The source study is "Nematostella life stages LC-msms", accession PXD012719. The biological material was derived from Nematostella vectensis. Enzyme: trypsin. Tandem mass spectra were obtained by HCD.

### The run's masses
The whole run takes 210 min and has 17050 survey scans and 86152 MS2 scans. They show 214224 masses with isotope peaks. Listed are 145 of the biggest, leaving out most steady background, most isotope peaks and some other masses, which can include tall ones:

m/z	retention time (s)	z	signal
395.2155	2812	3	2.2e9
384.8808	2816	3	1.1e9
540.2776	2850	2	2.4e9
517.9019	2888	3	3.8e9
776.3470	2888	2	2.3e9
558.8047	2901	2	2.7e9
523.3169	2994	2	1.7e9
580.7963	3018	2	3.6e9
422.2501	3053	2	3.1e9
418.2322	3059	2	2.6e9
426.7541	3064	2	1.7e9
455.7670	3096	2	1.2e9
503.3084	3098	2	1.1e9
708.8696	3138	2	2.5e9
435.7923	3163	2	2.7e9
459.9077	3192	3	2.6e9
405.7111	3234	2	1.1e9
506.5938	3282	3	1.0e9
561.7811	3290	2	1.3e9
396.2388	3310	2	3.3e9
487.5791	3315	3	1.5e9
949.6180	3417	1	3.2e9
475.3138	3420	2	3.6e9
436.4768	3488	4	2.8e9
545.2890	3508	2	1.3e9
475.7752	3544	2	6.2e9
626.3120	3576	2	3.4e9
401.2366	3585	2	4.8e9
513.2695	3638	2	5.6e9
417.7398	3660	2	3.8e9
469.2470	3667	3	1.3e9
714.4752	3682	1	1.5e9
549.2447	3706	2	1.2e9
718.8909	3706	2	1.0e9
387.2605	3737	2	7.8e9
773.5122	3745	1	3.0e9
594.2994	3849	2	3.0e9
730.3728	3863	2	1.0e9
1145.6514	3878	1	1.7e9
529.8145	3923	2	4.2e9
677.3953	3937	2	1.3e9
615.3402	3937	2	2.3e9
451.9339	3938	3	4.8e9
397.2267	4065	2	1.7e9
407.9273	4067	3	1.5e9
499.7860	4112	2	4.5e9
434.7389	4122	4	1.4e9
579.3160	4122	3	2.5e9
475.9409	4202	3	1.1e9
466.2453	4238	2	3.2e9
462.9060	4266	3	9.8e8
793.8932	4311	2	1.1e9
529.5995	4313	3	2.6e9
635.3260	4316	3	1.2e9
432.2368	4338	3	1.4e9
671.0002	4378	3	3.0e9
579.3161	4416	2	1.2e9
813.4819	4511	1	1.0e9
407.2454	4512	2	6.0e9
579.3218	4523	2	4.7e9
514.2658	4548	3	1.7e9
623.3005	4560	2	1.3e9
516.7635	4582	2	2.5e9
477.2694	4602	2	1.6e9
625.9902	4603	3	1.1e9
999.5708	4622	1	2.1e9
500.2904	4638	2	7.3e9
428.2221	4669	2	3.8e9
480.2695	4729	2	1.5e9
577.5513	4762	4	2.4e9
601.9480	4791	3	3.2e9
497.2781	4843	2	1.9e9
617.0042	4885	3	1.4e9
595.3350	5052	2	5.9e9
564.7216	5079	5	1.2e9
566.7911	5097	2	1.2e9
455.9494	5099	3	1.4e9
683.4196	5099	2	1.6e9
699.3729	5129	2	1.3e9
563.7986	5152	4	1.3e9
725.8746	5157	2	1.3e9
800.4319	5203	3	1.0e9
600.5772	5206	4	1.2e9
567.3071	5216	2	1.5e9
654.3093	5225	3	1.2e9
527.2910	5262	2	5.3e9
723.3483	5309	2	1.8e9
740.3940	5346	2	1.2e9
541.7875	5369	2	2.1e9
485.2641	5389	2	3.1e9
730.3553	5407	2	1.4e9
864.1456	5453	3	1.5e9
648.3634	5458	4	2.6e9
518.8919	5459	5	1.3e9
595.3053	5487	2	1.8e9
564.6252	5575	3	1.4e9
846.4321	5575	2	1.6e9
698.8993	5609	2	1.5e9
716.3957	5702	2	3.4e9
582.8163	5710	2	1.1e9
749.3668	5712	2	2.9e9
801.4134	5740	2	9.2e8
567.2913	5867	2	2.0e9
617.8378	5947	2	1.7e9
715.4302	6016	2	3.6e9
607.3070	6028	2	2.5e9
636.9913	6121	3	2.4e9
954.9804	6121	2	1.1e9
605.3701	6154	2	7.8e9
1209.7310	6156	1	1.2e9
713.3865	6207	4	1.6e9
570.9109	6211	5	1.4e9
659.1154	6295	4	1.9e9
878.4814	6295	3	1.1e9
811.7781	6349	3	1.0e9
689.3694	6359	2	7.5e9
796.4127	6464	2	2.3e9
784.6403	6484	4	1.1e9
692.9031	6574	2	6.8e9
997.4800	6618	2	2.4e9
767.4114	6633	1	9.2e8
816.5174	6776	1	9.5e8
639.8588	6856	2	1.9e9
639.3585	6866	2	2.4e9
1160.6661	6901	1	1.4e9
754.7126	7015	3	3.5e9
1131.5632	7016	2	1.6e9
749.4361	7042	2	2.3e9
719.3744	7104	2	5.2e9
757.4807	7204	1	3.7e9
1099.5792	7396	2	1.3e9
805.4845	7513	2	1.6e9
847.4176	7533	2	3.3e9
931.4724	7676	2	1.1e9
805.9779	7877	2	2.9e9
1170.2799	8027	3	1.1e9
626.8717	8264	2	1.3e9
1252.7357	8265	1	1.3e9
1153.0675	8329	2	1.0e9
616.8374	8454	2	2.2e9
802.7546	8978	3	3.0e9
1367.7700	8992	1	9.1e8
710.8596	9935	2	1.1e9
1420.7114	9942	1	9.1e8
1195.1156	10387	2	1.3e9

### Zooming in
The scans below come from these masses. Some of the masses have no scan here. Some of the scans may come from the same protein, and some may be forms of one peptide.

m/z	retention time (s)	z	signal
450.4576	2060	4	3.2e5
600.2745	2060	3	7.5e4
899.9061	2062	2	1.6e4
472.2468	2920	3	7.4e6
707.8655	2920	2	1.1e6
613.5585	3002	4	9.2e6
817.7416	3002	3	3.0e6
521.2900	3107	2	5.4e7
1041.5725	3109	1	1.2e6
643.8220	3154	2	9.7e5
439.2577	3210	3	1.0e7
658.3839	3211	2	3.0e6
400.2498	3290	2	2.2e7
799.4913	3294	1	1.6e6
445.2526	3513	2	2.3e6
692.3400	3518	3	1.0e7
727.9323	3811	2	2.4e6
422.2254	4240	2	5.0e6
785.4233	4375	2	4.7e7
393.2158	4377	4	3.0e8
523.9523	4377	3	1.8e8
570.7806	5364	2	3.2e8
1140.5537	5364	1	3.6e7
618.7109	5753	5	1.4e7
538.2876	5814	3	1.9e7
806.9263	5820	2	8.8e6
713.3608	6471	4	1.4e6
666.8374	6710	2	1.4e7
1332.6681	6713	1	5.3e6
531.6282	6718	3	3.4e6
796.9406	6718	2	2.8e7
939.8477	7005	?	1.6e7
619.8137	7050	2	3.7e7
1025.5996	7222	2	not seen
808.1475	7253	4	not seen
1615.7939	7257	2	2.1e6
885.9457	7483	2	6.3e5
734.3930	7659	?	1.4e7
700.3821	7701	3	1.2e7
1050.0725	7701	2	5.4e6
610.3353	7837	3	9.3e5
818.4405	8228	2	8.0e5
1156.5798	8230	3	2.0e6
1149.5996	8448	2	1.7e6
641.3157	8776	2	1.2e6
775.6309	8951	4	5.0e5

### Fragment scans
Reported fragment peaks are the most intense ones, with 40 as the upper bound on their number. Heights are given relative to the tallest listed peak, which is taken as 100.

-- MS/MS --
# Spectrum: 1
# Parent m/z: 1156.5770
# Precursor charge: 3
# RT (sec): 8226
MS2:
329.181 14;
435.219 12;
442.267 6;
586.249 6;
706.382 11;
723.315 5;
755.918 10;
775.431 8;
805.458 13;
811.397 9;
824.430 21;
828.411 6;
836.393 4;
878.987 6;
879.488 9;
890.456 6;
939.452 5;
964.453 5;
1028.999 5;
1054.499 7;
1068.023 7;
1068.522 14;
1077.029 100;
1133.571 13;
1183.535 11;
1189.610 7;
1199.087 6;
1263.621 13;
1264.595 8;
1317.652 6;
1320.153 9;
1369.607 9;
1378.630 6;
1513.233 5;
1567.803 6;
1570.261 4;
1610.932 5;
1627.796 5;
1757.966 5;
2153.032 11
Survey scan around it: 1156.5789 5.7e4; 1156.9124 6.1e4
Peak labels:
329.18 b3
435.22 y4
442.27 b4
586.25 int PPEFD
775.43 y7
811.40 b8-NH3
828.41 b8
890.46 y8
1068.02 y19-H2O^2
1068.52 y19-NH3^2
1077.03 y19^2
1133.57 y20^2
1189.61 y11
1199.09 y21^2
1263.62 y22^2
1317.65 y12
1320.15 y23^2
1513.23 y27^2
1567.80 y14
2153.03 y19
Peptide call: TLNLSNNALEMLPPEFDHLQALDDLNISSNK isolated at M+1 (confidence 90%)

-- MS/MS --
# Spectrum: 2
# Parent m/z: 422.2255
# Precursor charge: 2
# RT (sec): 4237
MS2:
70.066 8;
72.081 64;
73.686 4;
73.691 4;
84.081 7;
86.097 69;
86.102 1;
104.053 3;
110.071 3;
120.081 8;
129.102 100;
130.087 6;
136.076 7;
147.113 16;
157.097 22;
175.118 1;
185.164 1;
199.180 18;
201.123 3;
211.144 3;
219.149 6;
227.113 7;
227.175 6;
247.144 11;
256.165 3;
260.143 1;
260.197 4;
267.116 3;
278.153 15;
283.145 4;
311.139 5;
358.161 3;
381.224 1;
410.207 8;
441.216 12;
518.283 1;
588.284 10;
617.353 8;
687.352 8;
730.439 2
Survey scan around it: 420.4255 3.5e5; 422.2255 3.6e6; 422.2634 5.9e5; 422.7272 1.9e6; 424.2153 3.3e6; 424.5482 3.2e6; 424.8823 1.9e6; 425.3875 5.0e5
Peak labels:
72.08 immonium V
84.08 immonium K-NH3
104.05 immonium M
120.08 immonium F
129.10 a2
130.09 y1-NH3
136.08 immonium Y
147.11 y1
157.10 b2
219.15 int VF-CO
247.14 int VF
256.17 b3
260.14 y2-H2O
278.15 y2
283.15 int FY-CO
311.14 int FY
410.21 int VFY
441.22 y3
588.28 y4
687.35 y5
Peptide call: GVVFYMK (confidence 99%)

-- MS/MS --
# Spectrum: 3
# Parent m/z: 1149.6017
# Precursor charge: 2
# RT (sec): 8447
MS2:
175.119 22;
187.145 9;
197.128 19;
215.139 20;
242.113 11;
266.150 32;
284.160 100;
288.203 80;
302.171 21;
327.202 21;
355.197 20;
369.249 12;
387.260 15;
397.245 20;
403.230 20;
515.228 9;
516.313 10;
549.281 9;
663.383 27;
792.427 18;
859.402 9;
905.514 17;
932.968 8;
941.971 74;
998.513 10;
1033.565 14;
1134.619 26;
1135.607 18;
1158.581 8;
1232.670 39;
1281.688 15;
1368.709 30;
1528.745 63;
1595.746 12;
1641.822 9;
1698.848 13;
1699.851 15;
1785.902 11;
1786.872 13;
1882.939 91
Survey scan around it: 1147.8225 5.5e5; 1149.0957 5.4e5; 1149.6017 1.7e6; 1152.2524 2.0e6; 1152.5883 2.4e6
Peak labels:
175.12 y1
187.15 a2
197.13 b2-H2O
215.14 b2
242.11 int PSG
284.16 b3-H2O
288.20 y2
302.17 b3
355.20 int LPSG
397.25 b4-H2O
403.23 y3
515.23 int PSGIC(cam)
516.31 y4
663.38 y5
792.43 y6
905.51 y7
932.97 y16-H2O^2
941.97 y16^2
998.51 y17^2
1033.57 y8
1134.62 y9
1281.69 y10
1368.71 y11
1528.75 y12
1641.82 y13
1698.85 y14
1699.85 y14 isotope
1785.90 y15
1882.94 y16
Peptide call: ITSLPSGIC(cam)SFTQLEFLDLR isolated at M+1 (confidence 99%)

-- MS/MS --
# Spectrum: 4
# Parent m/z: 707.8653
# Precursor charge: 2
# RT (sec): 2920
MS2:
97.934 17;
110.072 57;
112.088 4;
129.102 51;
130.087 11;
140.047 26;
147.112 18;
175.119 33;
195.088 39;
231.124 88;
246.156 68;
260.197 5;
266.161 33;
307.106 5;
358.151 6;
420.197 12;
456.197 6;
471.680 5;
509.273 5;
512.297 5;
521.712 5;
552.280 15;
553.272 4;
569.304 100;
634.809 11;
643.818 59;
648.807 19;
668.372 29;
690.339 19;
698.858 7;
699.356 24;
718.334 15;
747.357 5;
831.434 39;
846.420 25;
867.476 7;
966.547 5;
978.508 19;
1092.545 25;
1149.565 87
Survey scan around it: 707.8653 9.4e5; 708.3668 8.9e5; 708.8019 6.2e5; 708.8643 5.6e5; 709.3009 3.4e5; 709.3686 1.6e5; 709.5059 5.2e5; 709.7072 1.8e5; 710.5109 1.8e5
Peak labels:
110.07 immonium H
112.09 immonium R-NH3
175.12 y1
195.09 int HG
246.16 y2
266.16 b2
420.20 b4-NH3
456.20 int HGNF
552.28 y5-NH3
569.30 y5
634.81 y11-H2O^2
643.82 y11^2
668.37 y6
698.86 p-H2O^2
699.36 p-NH3^2
747.36 b6
831.43 y7
846.42 b7
978.51 y8
1092.55 y9
1149.57 y10
Peptide call: KHGNFYVPPEAR (confidence 99%)

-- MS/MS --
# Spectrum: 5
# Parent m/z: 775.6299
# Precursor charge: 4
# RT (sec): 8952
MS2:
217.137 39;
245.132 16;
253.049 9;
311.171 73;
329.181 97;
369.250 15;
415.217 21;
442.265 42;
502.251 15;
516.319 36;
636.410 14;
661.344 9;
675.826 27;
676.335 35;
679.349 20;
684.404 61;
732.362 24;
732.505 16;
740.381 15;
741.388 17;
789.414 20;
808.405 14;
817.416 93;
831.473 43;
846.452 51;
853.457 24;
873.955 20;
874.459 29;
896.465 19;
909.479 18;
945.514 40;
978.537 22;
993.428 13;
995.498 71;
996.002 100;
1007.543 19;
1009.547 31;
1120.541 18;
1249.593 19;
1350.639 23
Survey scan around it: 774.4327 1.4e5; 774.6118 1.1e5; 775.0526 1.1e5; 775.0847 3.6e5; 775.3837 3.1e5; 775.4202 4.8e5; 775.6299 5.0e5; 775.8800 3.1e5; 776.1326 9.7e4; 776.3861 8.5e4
Peak labels:
217.14 a2
245.13 b2
661.34 b6-H2O
675.83 y11^2
679.35 b6
732.36 y12^2
741.39 y6
808.41 y14-H2O^2
817.42 y14^2
873.96 y15^2
874.46 y15^2 isotope
909.48 y16^2
993.43 b9-NH3
995.50 y18^2
996.00 y18^2 isotope
1120.54 y9
1249.59 y10
1350.64 y11
Peptide call: MLGTLYGNC(cam)VGDAIGLLTEFMTKEEAHK isolated at M+1 (confidence 85%)

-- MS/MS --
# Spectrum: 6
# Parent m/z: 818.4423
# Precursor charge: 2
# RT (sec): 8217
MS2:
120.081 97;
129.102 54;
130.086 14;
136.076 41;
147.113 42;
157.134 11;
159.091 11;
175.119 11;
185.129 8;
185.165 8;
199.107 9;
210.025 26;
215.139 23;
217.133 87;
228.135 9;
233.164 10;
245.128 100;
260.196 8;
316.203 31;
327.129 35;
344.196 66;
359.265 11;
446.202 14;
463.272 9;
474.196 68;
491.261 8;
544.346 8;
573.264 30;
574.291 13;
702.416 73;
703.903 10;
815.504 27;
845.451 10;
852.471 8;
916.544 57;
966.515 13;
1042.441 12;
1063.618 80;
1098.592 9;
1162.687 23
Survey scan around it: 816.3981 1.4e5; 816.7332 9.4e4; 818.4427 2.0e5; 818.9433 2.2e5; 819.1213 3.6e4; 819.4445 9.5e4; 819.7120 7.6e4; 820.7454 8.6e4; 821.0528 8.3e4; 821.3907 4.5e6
Peak labels:
120.08 immonium F
129.10 y1-H2O
130.09 y1-NH3
147.11 y1
215.14 int TL
217.13 int PF-CO
228.14 int QV
245.13 int PF
260.20 y2
327.13 b3
344.20 int PFV
359.27 y3
446.20 a4
474.20 b4
491.26 int PFVF
544.35 y5
573.26 b5
702.42 y7
703.90 y13^2
815.50 y8
916.54 y9
1063.62 y10
1162.69 y11
Peptide call: (carb)-GEPFVFTLGTGQVIK (confidence 90%)

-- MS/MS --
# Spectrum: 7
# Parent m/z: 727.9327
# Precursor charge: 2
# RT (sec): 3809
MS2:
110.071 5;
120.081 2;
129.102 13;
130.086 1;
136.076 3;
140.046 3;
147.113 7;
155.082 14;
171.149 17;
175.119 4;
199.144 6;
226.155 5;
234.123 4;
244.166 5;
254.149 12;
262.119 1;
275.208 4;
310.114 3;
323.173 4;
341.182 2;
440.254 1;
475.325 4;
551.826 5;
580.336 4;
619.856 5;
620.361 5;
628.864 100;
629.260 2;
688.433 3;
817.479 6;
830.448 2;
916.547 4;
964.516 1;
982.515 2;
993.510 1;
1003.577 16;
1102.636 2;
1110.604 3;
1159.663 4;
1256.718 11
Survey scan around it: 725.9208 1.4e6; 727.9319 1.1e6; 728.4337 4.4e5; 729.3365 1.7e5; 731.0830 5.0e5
Peak labels:
129.10 y1-H2O
130.09 y1-NH3
147.11 y1
155.08 int PG
171.15 a2
199.14 b2
254.15 int VPG
275.21 y2
341.18 int PGVS
475.33 y4
551.83 y10^2
580.34 y11^2
619.86 y12-H2O^2
620.36 y12-H2O^2 isotope
628.86 y12^2
688.43 y6
817.48 y7
916.55 y8
1003.58 y9
1102.64 y10
1159.66 y11
1256.72 y12
Peptide call: VVPGVSVENVSLKK (confidence 99%)

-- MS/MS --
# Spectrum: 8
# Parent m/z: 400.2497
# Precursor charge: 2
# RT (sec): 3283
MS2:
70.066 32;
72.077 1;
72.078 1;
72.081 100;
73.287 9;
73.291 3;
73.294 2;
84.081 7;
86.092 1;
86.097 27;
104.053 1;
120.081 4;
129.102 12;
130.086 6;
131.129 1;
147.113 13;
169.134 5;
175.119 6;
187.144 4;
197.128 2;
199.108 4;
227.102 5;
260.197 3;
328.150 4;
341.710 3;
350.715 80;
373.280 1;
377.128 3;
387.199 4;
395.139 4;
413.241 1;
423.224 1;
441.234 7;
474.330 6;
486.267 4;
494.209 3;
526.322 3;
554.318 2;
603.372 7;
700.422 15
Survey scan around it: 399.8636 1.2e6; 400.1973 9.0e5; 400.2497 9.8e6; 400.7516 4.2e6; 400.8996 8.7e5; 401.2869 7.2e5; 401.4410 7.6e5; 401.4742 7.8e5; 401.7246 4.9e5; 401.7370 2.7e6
Peak labels:
70.07 immonium P
72.08 immonium V
84.08 immonium K-NH3
86.10 immonium L/I
129.10 y1-H2O
130.09 y1-NH3
147.11 y1
169.13 a2
197.13 b2
199.11 int PE-CO
227.10 int PE
260.20 y2
328.15 int PET
341.71 y6-H2O^2
350.72 y6^2
373.28 y3
441.23 int PETL
474.33 y4
554.32 int PETLL
603.37 y5
700.42 y6
Peptide call: VPETLLK (confidence 99%)

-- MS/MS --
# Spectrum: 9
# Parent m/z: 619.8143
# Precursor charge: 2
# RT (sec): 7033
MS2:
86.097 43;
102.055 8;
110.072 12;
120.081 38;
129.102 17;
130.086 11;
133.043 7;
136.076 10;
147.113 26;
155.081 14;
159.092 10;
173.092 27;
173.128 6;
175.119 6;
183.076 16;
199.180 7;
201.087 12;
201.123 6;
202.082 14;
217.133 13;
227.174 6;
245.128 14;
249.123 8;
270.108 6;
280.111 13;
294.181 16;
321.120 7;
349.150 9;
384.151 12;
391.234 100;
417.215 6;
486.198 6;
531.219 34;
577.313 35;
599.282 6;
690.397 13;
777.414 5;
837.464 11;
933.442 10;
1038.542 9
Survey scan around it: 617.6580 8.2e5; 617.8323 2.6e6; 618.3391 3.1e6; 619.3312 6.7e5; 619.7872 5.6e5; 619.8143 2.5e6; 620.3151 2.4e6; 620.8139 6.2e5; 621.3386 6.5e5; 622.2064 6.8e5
Peak labels:
86.10 immonium L/I
102.06 a1
120.08 immonium F
129.10 y1-H2O
130.09 y1-NH3
147.11 y1
159.09 immonium W
173.09 a2
183.08 b2-H2O
201.09 b2
202.08 int SN
217.13 int PF-CO
245.13 int PF
270.11 b3-H2O
294.18 y2
349.15 int SNF
384.15 b4-H2O
391.23 y3
531.22 b5-H2O
577.31 y4
690.40 y5
837.46 y6
1038.54 y8
Peptide call: EASNFLWPFK (confidence 99%)

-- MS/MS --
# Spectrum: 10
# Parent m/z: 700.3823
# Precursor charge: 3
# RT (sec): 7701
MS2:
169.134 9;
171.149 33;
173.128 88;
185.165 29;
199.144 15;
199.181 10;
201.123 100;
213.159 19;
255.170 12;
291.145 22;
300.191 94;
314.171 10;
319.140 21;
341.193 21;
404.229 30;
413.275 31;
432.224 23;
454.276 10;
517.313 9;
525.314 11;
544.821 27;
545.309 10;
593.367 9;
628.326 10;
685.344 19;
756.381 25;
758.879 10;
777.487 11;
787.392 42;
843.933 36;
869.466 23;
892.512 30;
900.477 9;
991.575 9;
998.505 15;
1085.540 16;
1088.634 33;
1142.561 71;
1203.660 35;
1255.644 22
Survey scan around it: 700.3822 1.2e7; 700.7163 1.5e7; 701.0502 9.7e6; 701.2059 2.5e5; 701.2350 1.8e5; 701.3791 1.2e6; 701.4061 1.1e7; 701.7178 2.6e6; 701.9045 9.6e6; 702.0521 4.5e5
Peak labels:
173.13 a2
185.17 int IV-CO
201.12 b2
213.16 int IV
300.19 b3
314.17 int ELA
319.14 int GGGF
341.19 y3
413.28 b4
454.28 y4
525.31 y5
628.33 y12^2
685.34 y6
756.38 y7
758.88 y15^2
787.39 y16^2
843.93 y17^2
869.47 y8
900.48 y18^2
998.51 y9
1085.54 y10
1142.56 y11
1255.64 y12
Peptide call: SIVIIGGGFLGSELAC(cam)ALGHK (confidence 99%)

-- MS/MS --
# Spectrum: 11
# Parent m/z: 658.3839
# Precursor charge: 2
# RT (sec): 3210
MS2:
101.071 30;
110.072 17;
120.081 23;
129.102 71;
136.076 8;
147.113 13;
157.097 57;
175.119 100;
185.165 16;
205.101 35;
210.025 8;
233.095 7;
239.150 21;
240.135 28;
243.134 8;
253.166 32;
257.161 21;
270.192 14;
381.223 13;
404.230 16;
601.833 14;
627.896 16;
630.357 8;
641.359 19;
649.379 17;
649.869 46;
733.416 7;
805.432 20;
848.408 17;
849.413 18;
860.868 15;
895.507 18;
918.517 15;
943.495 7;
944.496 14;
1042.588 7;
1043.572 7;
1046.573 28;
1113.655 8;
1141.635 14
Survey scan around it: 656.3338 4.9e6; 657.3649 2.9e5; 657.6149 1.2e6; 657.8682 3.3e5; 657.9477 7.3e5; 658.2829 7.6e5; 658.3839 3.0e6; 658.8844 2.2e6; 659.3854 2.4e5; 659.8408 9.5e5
Peak labels:
101.07 immonium Q
120.08 immonium F
129.10 int GV-CO
157.10 int GV
175.12 y1
253.17 b2-NH3
257.16 y2-NH3
270.19 b2
381.22 b3-NH3
404.23 y3-NH3
601.83 y10^2
649.38 p-H2O^2
649.87 p-NH3^2
805.43 y7
895.51 b8
918.52 y8
1042.59 b9
1046.57 y9
1113.66 a10
1141.64 b10
Peptide call: LRQINNGVFVR (confidence 99%)

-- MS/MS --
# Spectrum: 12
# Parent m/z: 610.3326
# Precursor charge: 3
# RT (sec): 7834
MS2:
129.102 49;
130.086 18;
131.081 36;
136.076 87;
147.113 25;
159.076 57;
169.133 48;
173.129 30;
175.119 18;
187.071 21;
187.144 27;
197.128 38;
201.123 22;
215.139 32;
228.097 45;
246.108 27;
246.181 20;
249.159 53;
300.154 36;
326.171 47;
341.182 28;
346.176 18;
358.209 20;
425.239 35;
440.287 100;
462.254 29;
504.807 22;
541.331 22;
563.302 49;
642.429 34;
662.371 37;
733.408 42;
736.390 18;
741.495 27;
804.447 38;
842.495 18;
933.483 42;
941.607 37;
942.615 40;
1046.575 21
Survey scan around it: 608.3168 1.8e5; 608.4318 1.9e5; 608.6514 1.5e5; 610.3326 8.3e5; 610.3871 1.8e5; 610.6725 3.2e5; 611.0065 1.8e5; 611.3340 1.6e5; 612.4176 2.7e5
Peak labels:
129.10 y1-H2O
130.09 y1-NH3
131.08 a2
147.11 y1
159.08 b2
228.10 b3-H2O
246.11 b3
246.18 y2
326.17 int PVE
341.18 b4-H2O
425.24 int PVEV
462.25 y4
563.30 y5
662.37 y6
733.41 y7
804.45 y8
933.48 y9
1046.58 y10
Peptide call: SASIPVEVLEAAVTSEVK (confidence 99%)

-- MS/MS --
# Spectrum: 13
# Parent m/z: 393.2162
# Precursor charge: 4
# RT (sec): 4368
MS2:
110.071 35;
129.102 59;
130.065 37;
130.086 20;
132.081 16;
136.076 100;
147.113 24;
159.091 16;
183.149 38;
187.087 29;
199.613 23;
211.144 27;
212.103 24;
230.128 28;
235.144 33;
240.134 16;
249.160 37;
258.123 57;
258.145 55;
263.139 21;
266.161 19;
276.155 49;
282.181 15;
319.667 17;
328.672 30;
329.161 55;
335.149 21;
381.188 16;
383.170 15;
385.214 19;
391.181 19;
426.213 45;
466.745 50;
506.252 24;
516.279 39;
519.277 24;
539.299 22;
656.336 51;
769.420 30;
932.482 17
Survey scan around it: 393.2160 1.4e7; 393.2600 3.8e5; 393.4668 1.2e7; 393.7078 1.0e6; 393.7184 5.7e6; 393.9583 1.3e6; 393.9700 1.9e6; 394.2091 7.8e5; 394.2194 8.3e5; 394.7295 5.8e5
Peak labels:
110.07 immonium H
129.10 y1-H2O
130.09 y1-NH3
136.08 immonium Y
147.11 y1
159.09 immonium W
183.15 int PL-CO
187.09 y3-H2O^2
211.14 int PL
230.13 a2
235.14 int VY-CO
258.12 b2
258.15 y2-H2O
263.14 int VY
266.16 int HK
276.16 y2
282.18 int APL
319.67 y5-H2O^2
328.67 y5^2
329.16 b3
381.19 int HKD
385.21 y6^2
391.18 y3
426.21 b4
466.75 y7^2
516.28 y8^2
519.28 y4
539.30 b5
656.34 y5
769.42 y6
932.48 y7
Peptide call: AWAPLVYLHKDEK (confidence 99%)

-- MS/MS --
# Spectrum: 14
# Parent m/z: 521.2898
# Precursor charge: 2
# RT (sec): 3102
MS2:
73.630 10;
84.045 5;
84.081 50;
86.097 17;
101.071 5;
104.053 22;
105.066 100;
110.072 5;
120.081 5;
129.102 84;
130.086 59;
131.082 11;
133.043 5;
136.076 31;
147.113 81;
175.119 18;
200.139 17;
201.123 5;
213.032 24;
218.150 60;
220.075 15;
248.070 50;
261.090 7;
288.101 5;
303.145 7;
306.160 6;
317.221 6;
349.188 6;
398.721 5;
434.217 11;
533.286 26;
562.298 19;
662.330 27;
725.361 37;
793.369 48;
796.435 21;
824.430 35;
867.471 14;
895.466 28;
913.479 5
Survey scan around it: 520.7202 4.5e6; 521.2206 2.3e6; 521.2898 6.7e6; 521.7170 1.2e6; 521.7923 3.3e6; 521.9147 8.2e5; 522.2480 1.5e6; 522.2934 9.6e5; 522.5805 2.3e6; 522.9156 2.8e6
Peak labels:
84.05 immonium E-H2O
84.08 immonium K-NH3
86.10 immonium L/I
129.10 y1-H2O
130.09 y1-NH3
136.08 immonium Y
147.11 y1
200.14 y2-H2O
201.12 y2-NH3
218.15 y2
303.15 b2-NH3
317.22 y3
562.30 b4
725.36 b5
796.44 a6
824.43 b6
867.47 a7
895.47 b7
Peptide call: YRLEYVAK (confidence 99%)

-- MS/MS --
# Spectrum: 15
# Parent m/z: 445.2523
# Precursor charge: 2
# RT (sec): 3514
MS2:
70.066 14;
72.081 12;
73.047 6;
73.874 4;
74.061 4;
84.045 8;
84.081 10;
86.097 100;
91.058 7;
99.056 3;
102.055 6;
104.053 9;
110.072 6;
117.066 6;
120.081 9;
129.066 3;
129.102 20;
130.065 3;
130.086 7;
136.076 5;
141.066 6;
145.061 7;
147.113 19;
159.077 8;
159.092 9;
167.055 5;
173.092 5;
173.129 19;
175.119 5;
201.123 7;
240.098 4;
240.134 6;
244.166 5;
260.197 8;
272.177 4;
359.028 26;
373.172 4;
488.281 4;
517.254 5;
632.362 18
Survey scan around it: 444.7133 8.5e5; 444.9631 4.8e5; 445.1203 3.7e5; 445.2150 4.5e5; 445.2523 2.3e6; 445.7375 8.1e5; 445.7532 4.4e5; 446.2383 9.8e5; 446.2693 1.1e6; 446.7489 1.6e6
Peak labels:
72.08 immonium V
84.08 immonium K-NH3
86.10 immonium L/I
117.07 a2
129.10 y1-H2O
130.09 y1-NH3
145.06 b2
147.11 y1
173.13 int SI-CO
201.12 int SI
240.13 b3-H2O
260.20 y2
373.17 int SDAV
632.36 y6
Peptide call: GSISDAVLK (confidence 99%)

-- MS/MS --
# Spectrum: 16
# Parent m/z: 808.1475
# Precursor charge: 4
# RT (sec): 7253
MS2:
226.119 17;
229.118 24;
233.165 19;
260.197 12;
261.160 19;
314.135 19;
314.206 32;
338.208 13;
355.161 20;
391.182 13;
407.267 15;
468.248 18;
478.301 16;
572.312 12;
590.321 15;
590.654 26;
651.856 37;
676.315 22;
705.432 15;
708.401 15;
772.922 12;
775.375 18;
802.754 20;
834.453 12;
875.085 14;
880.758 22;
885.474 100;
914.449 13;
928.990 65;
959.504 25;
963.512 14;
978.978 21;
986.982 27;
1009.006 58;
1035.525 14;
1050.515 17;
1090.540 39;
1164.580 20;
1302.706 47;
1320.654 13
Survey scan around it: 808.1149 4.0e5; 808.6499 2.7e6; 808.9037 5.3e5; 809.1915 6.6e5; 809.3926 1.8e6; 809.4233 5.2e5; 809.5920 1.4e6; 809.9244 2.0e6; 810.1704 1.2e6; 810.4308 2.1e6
Peak labels:
226.12 int PQ
233.17 int LF-CO
260.20 y2
261.16 int LF
314.14 int PDT
314.21 b3
355.16 int PQE
407.27 y3
468.25 int PQEL
478.30 y4
572.31 b5-H2O
590.32 b5
590.65 y16^3
651.86 y12^2
705.43 y7
708.40 y13^2
772.92 y14^2
880.76 y23^3
885.47 y16^2
928.99 y17^2
963.51 y9
1009.01 y18^2
1050.52 b9
1090.54 y19^2
1302.71 y12
1320.65 y23^2
Peptide call: SILFEPDTFYC(cam)SPQELPNKEEGAVAFLK (confidence 99%)

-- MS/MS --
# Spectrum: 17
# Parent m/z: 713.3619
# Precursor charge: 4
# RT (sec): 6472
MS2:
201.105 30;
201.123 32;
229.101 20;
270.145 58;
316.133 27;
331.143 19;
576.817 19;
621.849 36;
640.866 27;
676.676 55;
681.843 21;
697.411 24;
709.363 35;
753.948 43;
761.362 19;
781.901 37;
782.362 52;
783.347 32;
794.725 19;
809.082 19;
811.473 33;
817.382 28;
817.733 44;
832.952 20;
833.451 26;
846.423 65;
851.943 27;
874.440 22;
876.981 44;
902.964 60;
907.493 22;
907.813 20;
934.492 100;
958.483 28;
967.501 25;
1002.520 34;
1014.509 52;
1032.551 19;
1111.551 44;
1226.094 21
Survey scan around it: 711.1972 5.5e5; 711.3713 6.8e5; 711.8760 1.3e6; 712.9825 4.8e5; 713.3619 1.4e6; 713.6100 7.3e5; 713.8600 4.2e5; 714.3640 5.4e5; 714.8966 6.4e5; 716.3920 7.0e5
Peak labels:
201.12 b2
270.15 b3-H2O
316.13 int PMS
331.14 int MAQ
681.84 y11^2
761.36 y6
781.90 y13^2
846.42 y14^2
874.44 y7
902.96 y15^2
958.48 y16-NH3^2
1111.55 y19^2
Peptide call: ISSLPMSMAQLESLC(cam)SLKLEHNSFK (confidence 90%)

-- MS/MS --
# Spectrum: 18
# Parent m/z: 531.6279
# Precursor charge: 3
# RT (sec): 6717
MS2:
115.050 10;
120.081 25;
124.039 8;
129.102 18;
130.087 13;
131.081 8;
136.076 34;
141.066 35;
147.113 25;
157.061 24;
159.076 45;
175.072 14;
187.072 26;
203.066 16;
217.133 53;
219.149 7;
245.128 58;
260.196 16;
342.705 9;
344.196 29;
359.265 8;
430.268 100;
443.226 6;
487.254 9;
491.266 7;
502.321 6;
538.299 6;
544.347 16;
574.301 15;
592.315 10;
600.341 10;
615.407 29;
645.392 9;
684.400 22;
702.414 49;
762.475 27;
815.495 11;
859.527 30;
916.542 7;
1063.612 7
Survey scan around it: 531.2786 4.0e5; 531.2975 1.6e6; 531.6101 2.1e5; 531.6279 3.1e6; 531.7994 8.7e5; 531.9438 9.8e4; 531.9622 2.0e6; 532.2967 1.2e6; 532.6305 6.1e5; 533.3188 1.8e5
Relative to scan 6, this peptide measures about 43.01 Da lighter. Shared peaks include that scan's y1, y2, y3, y5, y7, y8, y9 and y10.
Peak labels:
120.08 immonium F
129.10 y1-H2O
130.09 y1-NH3
147.11 y1
159.08 a2
187.07 b2
260.20 y2
342.71 y7-H2O^2
344.20 int PFV
359.27 y3
491.27 int PFVF
544.35 y5
592.32 int PFVFT
645.39 y6
684.40 y7-H2O
702.41 y7
815.50 y8
916.54 y9
1063.61 y10
Peptide call: GEPFVFTLGTGQVIK (confidence 99%)
Likely interfering peptide: SDPFLELLK [z=2] - b2 203.07, y4 502.32, y5 615.41, y6 762.48, y7 859.53

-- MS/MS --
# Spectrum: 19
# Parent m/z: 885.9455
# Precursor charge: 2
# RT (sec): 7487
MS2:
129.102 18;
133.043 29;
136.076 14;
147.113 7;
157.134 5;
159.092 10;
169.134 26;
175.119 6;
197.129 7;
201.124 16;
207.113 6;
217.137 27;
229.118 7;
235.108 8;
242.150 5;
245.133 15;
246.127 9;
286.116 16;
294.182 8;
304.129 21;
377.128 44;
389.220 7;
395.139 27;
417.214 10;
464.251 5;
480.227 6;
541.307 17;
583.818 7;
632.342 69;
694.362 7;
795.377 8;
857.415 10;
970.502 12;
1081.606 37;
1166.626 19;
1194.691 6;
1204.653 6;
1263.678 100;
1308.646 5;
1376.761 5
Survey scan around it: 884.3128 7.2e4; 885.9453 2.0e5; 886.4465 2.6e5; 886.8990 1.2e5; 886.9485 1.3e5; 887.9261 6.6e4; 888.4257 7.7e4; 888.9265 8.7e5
Peak labels:
133.04 immonium C(cam)
136.08 immonium Y
169.13 int PV-CO
175.12 y1
197.13 int PV
201.12 int SL
207.11 a2
235.11 b2
294.18 int PPV
377.13 b3-H2O
395.14 b3
583.82 y10^2
632.34 y11^2
694.36 y6
857.42 y7
970.50 y8
1166.63 y10
1263.68 y11
1376.76 y12
Peptide call: FSC(cam)LPPVLYSMTSLR (confidence 99%)

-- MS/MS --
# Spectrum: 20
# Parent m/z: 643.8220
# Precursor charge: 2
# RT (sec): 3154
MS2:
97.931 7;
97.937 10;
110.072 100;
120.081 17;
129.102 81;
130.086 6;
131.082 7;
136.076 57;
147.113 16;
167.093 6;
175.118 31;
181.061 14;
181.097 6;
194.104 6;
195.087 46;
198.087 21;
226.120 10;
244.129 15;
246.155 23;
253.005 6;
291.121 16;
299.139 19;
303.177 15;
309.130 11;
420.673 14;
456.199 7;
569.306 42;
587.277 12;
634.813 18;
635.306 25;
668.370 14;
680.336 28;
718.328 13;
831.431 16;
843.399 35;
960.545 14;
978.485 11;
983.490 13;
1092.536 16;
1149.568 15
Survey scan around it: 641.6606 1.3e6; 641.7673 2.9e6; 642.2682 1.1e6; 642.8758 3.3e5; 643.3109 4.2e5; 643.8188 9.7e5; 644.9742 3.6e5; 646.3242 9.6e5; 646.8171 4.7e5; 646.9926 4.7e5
Relative to scan 4, the neutral mass is about 128.09 Da lighter. The peaks in common include that scan's y1, y2, y5, y6, y7, y9 and y10. Moved by the same mass: that scan's b7 to 718.33 (b6 here).
Peak labels:
110.07 immonium H
120.08 immonium F
136.08 immonium Y
167.09 a2
175.12 y1
195.09 b2
246.16 y2
291.12 b3-H2O
309.13 b3
456.20 b4
569.31 y5
634.81 p-H2O^2
635.31 p-NH3^2
668.37 y6
718.33 b6
831.43 y7
1092.54 y9
1149.57 y10
Peptide call: HGNFYVPPEAR (confidence 90%)

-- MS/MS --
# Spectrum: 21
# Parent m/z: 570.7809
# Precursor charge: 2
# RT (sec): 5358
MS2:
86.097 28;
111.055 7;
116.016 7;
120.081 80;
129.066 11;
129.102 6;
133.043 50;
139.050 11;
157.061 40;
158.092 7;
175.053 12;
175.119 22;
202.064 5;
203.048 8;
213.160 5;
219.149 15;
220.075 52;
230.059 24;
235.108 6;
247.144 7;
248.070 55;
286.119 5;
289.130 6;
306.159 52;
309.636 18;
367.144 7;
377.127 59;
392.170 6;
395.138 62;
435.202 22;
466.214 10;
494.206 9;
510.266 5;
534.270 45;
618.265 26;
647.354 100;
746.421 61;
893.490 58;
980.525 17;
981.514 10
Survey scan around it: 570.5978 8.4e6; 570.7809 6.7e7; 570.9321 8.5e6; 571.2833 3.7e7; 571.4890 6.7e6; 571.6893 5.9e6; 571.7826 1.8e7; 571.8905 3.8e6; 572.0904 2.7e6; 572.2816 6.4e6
Peak labels:
86.10 immonium L/I
120.08 immonium F
133.04 a1
158.09 y1-NH3
175.12 y1
213.16 int VL
219.15 int FV-CO
220.08 a2
230.06 b2-H2O
235.11 int SF
247.14 int FV
248.07 b2
289.13 y2-NH3
306.16 y2
367.14 a3
377.13 b3-H2O
395.14 b3
435.20 y3
466.21 a4
494.21 b4
534.27 y4
647.35 y5
746.42 y6
893.49 y7
980.53 y8
Peptide call: C(cam)SFVLVEMR (confidence 99%)

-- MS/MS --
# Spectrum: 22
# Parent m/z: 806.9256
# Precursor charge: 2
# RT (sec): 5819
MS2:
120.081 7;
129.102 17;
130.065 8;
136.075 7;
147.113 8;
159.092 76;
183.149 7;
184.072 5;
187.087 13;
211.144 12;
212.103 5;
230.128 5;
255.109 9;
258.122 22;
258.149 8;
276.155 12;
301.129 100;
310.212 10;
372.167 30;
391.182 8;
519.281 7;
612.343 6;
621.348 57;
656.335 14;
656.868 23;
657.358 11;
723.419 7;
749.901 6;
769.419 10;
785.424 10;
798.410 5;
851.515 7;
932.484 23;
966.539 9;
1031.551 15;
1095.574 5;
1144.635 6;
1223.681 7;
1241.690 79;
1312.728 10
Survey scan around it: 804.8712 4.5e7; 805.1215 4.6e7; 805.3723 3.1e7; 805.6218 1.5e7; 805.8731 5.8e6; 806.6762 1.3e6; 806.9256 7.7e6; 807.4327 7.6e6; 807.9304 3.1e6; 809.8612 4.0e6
Relative to scan 13, this peptide measures about 43.00 Da heavier. The peaks in common include that scan's y1, y2, y3, y4, y5, y6 and y7. Moved by the same mass: scan 13's b2 to 301.13, b3 to 372.17.
Peak labels:
129.10 y1-H2O
136.08 immonium Y
147.11 y1
159.09 immonium W
183.15 int PL-CO
211.14 int PL
230.13 int WA-CO
258.12 int WA
276.16 y2
301.13 b2
310.21 int PLV
372.17 b3
391.18 y3
519.28 y4
612.34 y10-H2O^2
621.35 y10^2
656.34 y5
656.87 y11^2
723.42 int PLVYLH
749.90 y12^2
769.42 y6
798.41 p-NH3^2
932.48 y7
1031.55 y8
1144.64 y9
1223.68 y10-H2O
1241.69 y10
1312.73 y11
Peptide call: (carb)-AWAPLVYLHKDEK (confidence 85%)

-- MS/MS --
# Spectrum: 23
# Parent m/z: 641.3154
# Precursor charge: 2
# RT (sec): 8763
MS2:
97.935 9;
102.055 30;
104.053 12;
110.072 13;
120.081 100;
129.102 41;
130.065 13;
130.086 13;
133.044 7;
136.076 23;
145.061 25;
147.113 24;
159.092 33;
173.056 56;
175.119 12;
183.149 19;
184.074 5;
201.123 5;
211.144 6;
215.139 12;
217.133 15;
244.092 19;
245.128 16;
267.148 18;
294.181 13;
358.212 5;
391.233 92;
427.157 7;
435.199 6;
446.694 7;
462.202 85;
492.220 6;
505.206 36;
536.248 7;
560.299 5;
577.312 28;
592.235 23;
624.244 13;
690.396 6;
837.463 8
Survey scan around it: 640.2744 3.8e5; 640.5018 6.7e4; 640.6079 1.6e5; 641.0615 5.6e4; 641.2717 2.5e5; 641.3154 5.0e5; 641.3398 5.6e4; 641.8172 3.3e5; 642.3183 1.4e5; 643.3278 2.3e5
Relative to scan 9, the neutral mass is about 43.00 Da heavier. Shared peaks include that scan's y1, y2, y3, y4, y5 and y6. Shifted by that mass: scan 9's b2 to 244.09.
Peak labels:
102.06 immonium E
120.08 immonium F
129.10 y1-H2O
130.09 y1-NH3
145.06 a1
147.11 y1
159.09 immonium W
173.06 b1
217.13 int PF-CO
244.09 b2
245.13 int PF
294.18 y2
391.23 y3
427.16 b4-H2O
577.31 y4
592.24 b5
690.40 y5
837.46 y6
Peptide call: (carb)-EASNFLWPFK (confidence 90%)

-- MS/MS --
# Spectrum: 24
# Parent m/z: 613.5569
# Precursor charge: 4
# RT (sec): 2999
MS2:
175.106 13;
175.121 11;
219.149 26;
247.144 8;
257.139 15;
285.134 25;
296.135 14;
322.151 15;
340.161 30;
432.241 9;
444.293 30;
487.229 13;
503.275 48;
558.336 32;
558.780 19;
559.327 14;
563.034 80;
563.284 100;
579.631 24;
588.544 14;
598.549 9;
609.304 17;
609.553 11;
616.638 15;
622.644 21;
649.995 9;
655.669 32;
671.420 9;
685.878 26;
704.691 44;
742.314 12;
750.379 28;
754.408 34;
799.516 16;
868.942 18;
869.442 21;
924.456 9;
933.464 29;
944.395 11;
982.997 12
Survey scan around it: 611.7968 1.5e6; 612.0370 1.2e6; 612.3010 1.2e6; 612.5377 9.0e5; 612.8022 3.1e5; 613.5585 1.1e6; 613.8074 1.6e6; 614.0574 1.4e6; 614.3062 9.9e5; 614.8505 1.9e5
Peak labels:
175.11 a2
175.12 y1
219.15 int FV-CO
247.14 int FV
257.14 int HF-CO
285.13 int HF
322.15 b3-H2O
340.16 b3
444.29 y4
487.23 b4
503.28 y13^3
558.34 y5
563.03 y20^4
563.28 y20^4 isotope
579.63 y16^3
609.30 p-NH3^4
609.55 p-NH3^4 isotope
622.64 y17^3
655.67 y18^3
671.42 y6
685.88 y12^2
704.69 y19^3
750.38 y20^3
754.41 y13^2
799.52 y7
868.94 y16^2
869.44 y16^2 isotope
924.46 y17-H2O^2
933.46 y17^2
983.00 y18^2
Peptide call: TTHFVEGGDHGNREDKINGLVR (confidence 99%)

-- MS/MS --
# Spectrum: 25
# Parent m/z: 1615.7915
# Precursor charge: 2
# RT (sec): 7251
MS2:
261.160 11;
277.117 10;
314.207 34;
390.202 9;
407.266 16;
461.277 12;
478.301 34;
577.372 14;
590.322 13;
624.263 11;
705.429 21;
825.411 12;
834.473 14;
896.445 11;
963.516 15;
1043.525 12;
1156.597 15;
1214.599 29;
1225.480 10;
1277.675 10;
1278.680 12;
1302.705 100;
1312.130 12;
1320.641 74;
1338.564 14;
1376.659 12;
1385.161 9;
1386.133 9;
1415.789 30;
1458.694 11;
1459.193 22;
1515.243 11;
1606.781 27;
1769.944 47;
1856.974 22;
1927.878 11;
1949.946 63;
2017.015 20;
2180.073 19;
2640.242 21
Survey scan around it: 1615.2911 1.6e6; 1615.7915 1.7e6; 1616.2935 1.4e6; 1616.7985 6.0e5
Peak labels:
261.16 int LF
277.12 int FE
314.21 b3
390.20 int LFE
407.27 y3
461.28 b4
478.30 y4
577.37 y5
590.32 b5
624.26 int PDTFY
705.43 y7
834.47 y8
963.52 y9
1214.60 y21^2
1302.71 y12
1312.13 y23-NH3^2
1320.64 y23^2
1376.66 b24^2
1385.16 y24^2
1415.79 y13
1458.69 y25^2
1459.19 y25^2 isotope
1515.24 y26^2
1606.78 p-NH3^2
1769.94 y16
1856.97 y17
1927.88 b16
2017.02 y18
2180.07 y19
2640.24 y23
Peptide call: SILFEPDTFYC(cam)SPQELPNKEEGAVAFLK isolated at M+1 (confidence 99%)

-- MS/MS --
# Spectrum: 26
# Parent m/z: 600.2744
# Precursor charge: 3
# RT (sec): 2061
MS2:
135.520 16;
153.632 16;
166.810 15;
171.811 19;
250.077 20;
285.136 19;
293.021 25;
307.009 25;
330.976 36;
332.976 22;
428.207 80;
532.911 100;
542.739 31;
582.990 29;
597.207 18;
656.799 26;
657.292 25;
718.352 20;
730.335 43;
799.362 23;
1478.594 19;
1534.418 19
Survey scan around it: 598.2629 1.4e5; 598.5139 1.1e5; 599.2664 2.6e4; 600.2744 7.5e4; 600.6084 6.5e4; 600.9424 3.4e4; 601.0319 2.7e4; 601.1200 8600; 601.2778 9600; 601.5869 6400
Against scan 24, this peptide measures about 652.40 Da lighter. Moved by the same mass, divided by the ion's charge: that scan's y13^2 to 428.21 (y7^2 here), y16^2 to 542.74 (y10^2 here), y18^2 to 656.80 (y12^2 here), y20^3 to 532.91 (y14^3 here).
Peak labels:
428.21 y7^2
532.91 y14^3
542.74 y10^2
656.80 y12^2
718.35 y6
730.34 y13^2
Peptide call: TTHFVEGGDHGNREDK (confidence 90%)

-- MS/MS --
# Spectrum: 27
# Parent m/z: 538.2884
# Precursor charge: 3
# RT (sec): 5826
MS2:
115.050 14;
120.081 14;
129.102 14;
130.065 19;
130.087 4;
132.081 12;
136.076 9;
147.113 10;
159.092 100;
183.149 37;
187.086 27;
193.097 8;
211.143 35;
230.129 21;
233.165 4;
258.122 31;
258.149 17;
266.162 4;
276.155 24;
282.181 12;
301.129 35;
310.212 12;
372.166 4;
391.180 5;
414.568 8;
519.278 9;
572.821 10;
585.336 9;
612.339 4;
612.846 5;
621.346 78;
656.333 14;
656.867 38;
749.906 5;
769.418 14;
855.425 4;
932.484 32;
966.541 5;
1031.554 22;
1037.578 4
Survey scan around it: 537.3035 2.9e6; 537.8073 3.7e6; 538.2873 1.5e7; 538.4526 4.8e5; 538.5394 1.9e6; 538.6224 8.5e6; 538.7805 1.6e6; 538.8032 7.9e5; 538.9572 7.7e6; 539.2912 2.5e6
Same neutral mass as scan 22, in a different charge state and at about the same time. Recurring here: that scan's y4, y5, y6, y7, y8, y10^2, y11^2 and y12^2.
Peak labels:
115.05 b1
129.10 y1-H2O
130.09 y1-NH3
136.08 immonium Y
147.11 y1
159.09 immonium W
183.15 int PL-CO
187.09 y3-H2O^2
211.14 int PL
230.13 int WA-CO
258.12 int WA
266.16 int HK
276.16 y2
282.18 int APL
301.13 b2
310.21 int PLV
372.17 b3
391.18 y3
414.57 y10^3
519.28 y4
572.82 y9^2
612.34 y10-H2O^2
612.85 y10-H2O^2 isotope
621.35 y10^2
656.33 y5
656.87 y11^2
749.91 y12^2
769.42 y6
932.48 y7
1031.55 y8
Peptide call: (carb)-AWAPLVYLHKDEK (confidence 85%)

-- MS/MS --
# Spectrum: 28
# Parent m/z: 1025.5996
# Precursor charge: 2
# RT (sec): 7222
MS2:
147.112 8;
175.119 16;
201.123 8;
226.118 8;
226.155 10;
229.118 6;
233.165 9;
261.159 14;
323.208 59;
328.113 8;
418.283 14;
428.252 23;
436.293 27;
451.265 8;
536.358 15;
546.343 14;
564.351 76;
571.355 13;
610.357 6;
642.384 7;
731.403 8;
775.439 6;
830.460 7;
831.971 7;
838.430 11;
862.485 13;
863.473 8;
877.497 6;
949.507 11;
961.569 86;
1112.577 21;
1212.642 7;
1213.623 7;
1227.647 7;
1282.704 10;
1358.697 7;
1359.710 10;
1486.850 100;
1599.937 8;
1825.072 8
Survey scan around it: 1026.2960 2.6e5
Peak labels:
147.11 y1
201.12 int EV-CO
226.12 b3
226.16 int PK
229.12 int EV
233.17 int IF-CO
261.16 int IF
323.21 int PPK
436.29 int PPKI
451.27 b5
546.34 b6-H2O
564.35 b6
775.44 b9
830.46 b17-H2O^2
877.50 y7
961.57 y18^2
1486.85 y14
1599.94 y15
1825.07 y17
Peptide call: GAPPKIPGGATLIFEVELLK (confidence 90%)

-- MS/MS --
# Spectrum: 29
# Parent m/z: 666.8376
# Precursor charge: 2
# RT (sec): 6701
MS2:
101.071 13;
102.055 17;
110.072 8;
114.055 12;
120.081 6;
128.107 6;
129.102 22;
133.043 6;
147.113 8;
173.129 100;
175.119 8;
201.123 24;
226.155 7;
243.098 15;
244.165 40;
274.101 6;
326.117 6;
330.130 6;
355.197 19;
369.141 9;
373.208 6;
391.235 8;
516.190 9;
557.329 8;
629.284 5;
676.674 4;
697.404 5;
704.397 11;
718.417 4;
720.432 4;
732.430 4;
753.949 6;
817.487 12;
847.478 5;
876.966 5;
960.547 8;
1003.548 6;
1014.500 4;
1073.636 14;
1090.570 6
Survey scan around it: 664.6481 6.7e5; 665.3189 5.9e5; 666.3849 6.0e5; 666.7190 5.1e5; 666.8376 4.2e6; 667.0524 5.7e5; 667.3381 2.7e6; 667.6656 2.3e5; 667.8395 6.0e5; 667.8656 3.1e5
Peak labels:
102.06 immonium E
114.06 b1
120.08 immonium F
129.10 y1-H2O
147.11 y1
226.16 y2-H2O
243.10 b2
244.17 y2
274.10 int ESG
330.13 b3
355.20 y3-H2O
369.14 b4-H2O
373.21 y3
516.19 b5
557.33 y5
629.28 b6
704.40 y6
817.49 y7
1003.55 y9
1090.57 y10
Peptide call: (ac)-AESGELFAIEPK (confidence 99%)

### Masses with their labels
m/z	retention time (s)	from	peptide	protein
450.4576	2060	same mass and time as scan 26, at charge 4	TTHFVEGGDHGNREDK	Large ribosomal subunit protein uL30 (A7SHY5)
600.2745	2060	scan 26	TTHFVEGGDHGNREDK	Large ribosomal subunit protein uL30 (A7SHY5)
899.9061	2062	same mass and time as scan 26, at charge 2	TTHFVEGGDHGNREDK	Large ribosomal subunit protein uL30 (A7SHY5)
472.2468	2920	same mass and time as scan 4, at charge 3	KHGNFYVPPEAR	Large ribosomal subunit protein uL30 (A7SHY5)
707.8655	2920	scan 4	KHGNFYVPPEAR	Large ribosomal subunit protein uL30 (A7SHY5)
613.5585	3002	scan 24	TTHFVEGGDHGNREDKINGLVR	Large ribosomal subunit protein uL30 (A7SHY5)
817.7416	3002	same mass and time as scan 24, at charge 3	TTHFVEGGDHGNREDKINGLVR	Large ribosomal subunit protein uL30 (A7SHY5)
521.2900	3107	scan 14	YRLEYVAK	Peptidoglycan binding-like domain-containing protein (A7SM14)
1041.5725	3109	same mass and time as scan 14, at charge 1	YRLEYVAK	Peptidoglycan binding-like domain-containing protein (A7SM14)
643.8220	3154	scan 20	HGNFYVPPEAR	Large ribosomal subunit protein uL30 (A7SHY5)
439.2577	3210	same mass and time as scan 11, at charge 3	LRQINNGVFVR	Large ribosomal subunit protein uL30 (A7SHY5)
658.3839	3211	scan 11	LRQINNGVFVR	Large ribosomal subunit protein uL30 (A7SHY5)
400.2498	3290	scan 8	VPETLLK	Large ribosomal subunit protein uL30 (A7SHY5)
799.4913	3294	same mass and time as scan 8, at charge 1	VPETLLK	Large ribosomal subunit protein uL30 (A7SHY5)
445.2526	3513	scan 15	GSISDAVLK	Leucine-rich repeat-containing protein 40 (A7RKB1)
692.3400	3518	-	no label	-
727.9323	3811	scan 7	VVPGVSVENVSLKK	Apoptosis-inducing factor 1, mitochondrial (A7RFR9)
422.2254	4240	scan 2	GVVFYMK	Apoptosis-inducing factor 1, mitochondrial (A7RFR9)
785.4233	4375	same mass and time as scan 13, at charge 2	AWAPLVYLHKDEK	Peptidoglycan binding-like domain-containing protein (A7SM14)
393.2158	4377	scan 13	AWAPLVYLHKDEK	Peptidoglycan binding-like domain-containing protein (A7SM14)
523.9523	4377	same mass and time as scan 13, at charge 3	AWAPLVYLHKDEK	Peptidoglycan binding-like domain-containing protein (A7SM14)
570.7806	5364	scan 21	C(cam)SFVLVEMR	Peptidoglycan binding-like domain-containing protein (A7SM14)
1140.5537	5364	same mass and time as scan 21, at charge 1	C(cam)SFVLVEMR	Peptidoglycan binding-like domain-containing protein (A7SM14)
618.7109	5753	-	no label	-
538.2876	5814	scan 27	(carb)-AWAPLVYLHKDEK	Peptidoglycan binding-like domain-containing protein (A7SM14)
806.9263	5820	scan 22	(carb)-AWAPLVYLHKDEK	Peptidoglycan binding-like domain-containing protein (A7SM14)
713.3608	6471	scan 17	ISSLPMSMAQLESLC(cam)SLKLEHNSFK	Leucine-rich repeat-containing protein 40 (A7RKB1)
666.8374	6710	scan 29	(ac)-AESGELFAIEPK	UBP-type domain-containing protein (A7RQL5)
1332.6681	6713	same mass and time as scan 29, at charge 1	(ac)-AESGELFAIEPK	UBP-type domain-containing protein (A7RQL5)
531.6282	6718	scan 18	GEPFVFTLGTGQVIK	peptidylprolyl isomerase (A7S7R3)
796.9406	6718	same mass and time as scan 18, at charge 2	GEPFVFTLGTGQVIK	peptidylprolyl isomerase (A7S7R3)
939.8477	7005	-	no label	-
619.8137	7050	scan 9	EASNFLWPFK	Large ribosomal subunit protein uL30 (A7SHY5)
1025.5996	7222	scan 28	GAPPKIPGGATLIFEVELLK	peptidylprolyl isomerase (A7S7R3)
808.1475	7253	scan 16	SILFEPDTFYC(cam)SPQELPNKEEGAVAFLK	Apoptosis-inducing factor 1, mitochondrial (A7RFR9)
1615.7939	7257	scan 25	SILFEPDTFYC(cam)SPQELPNKEEGAVAFLK isolated at M+1	Apoptosis-inducing factor 1, mitochondrial (A7RFR9)
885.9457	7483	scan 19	FSC(cam)LPPVLYSMTSLR	Leucine-rich repeat-containing protein 40 (A7RKB1)
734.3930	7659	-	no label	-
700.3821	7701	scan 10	SIVIIGGGFLGSELAC(cam)ALGHK	Apoptosis-inducing factor 1, mitochondrial (A7RFR9)
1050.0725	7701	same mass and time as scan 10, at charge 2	SIVIIGGGFLGSELAC(cam)ALGHK	Apoptosis-inducing factor 1, mitochondrial (A7RFR9)
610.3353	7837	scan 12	SASIPVEVLEAAVTSEVK	Leucine-rich repeat-containing protein 40 (A7RKB1)
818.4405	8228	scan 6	(carb)-GEPFVFTLGTGQVIK	peptidylprolyl isomerase (A7S7R3)
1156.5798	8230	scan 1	TLNLSNNALEMLPPEFDHLQALDDLNISSNK isolated at M+1	Leucine-rich repeat-containing protein 40 (A7RKB1)
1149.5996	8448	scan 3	ITSLPSGIC(cam)SFTQLEFLDLR isolated at M+1	Leucine-rich repeat-containing protein 40 (A7RKB1)
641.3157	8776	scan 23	(carb)-EASNFLWPFK	Large ribosomal subunit protein uL30 (A7SHY5)
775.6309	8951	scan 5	MLGTLYGNC(cam)VGDAIGLLTEFMTKEEAHK isolated at M+1	UBP-type domain-containing protein (A7RQL5)

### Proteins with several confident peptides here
- Scans 1, 3, 12, 15, 17 and 19: 6 peptides of Leucine-rich repeat-containing protein 40 (NEMVEDRAFT_v1g159727, A7RKB1). These scans cover residues 21-29, 135-159, 195-225, 411-428, 461-480 and 507-521 of its 602 residues.
- Scans 2, 7, 10, 16 and 25: 4 peptides of Apoptosis-inducing factor 1, mitochondrial (NEMVEDRAFT_v1g79630, A7RFR9). These scans cover residues 93-120, 193-213, 254-267 and 450-456 of its 501 residues.
- Scans 4, 8, 9, 11, 20, 23, 24 and 26: 7 peptides of Large ribosomal subunit protein uL30 (NEMVEDRAFT_v1g245394, A7SHY5). These scans cover residues 11-17, 74-85, 111-121, 200-209 and 221-242 of its 245 residues.
- Scans 5 and 29: 2 peptides of UBP-type domain-containing protein (NEMVEDRAFT_v1g239997, A7RQL5). These scans cover residues 2-13 and 153-180 of its 265 residues.
- Scans 6, 18 and 28: 2 peptides of peptidylprolyl isomerase (NEMVEDRAFT_v1g28706, A7S7R3). These scans cover residues 62-76 and 105-124 of its 131 residues.
- Scans 13, 14, 21, 22 and 27: 3 peptides of Peptidoglycan binding-like domain-containing protein (NEMVEDRAFT_v1g214361, A7SM14). These scans cover residues 70-78 and 92-112 of its 348 residues.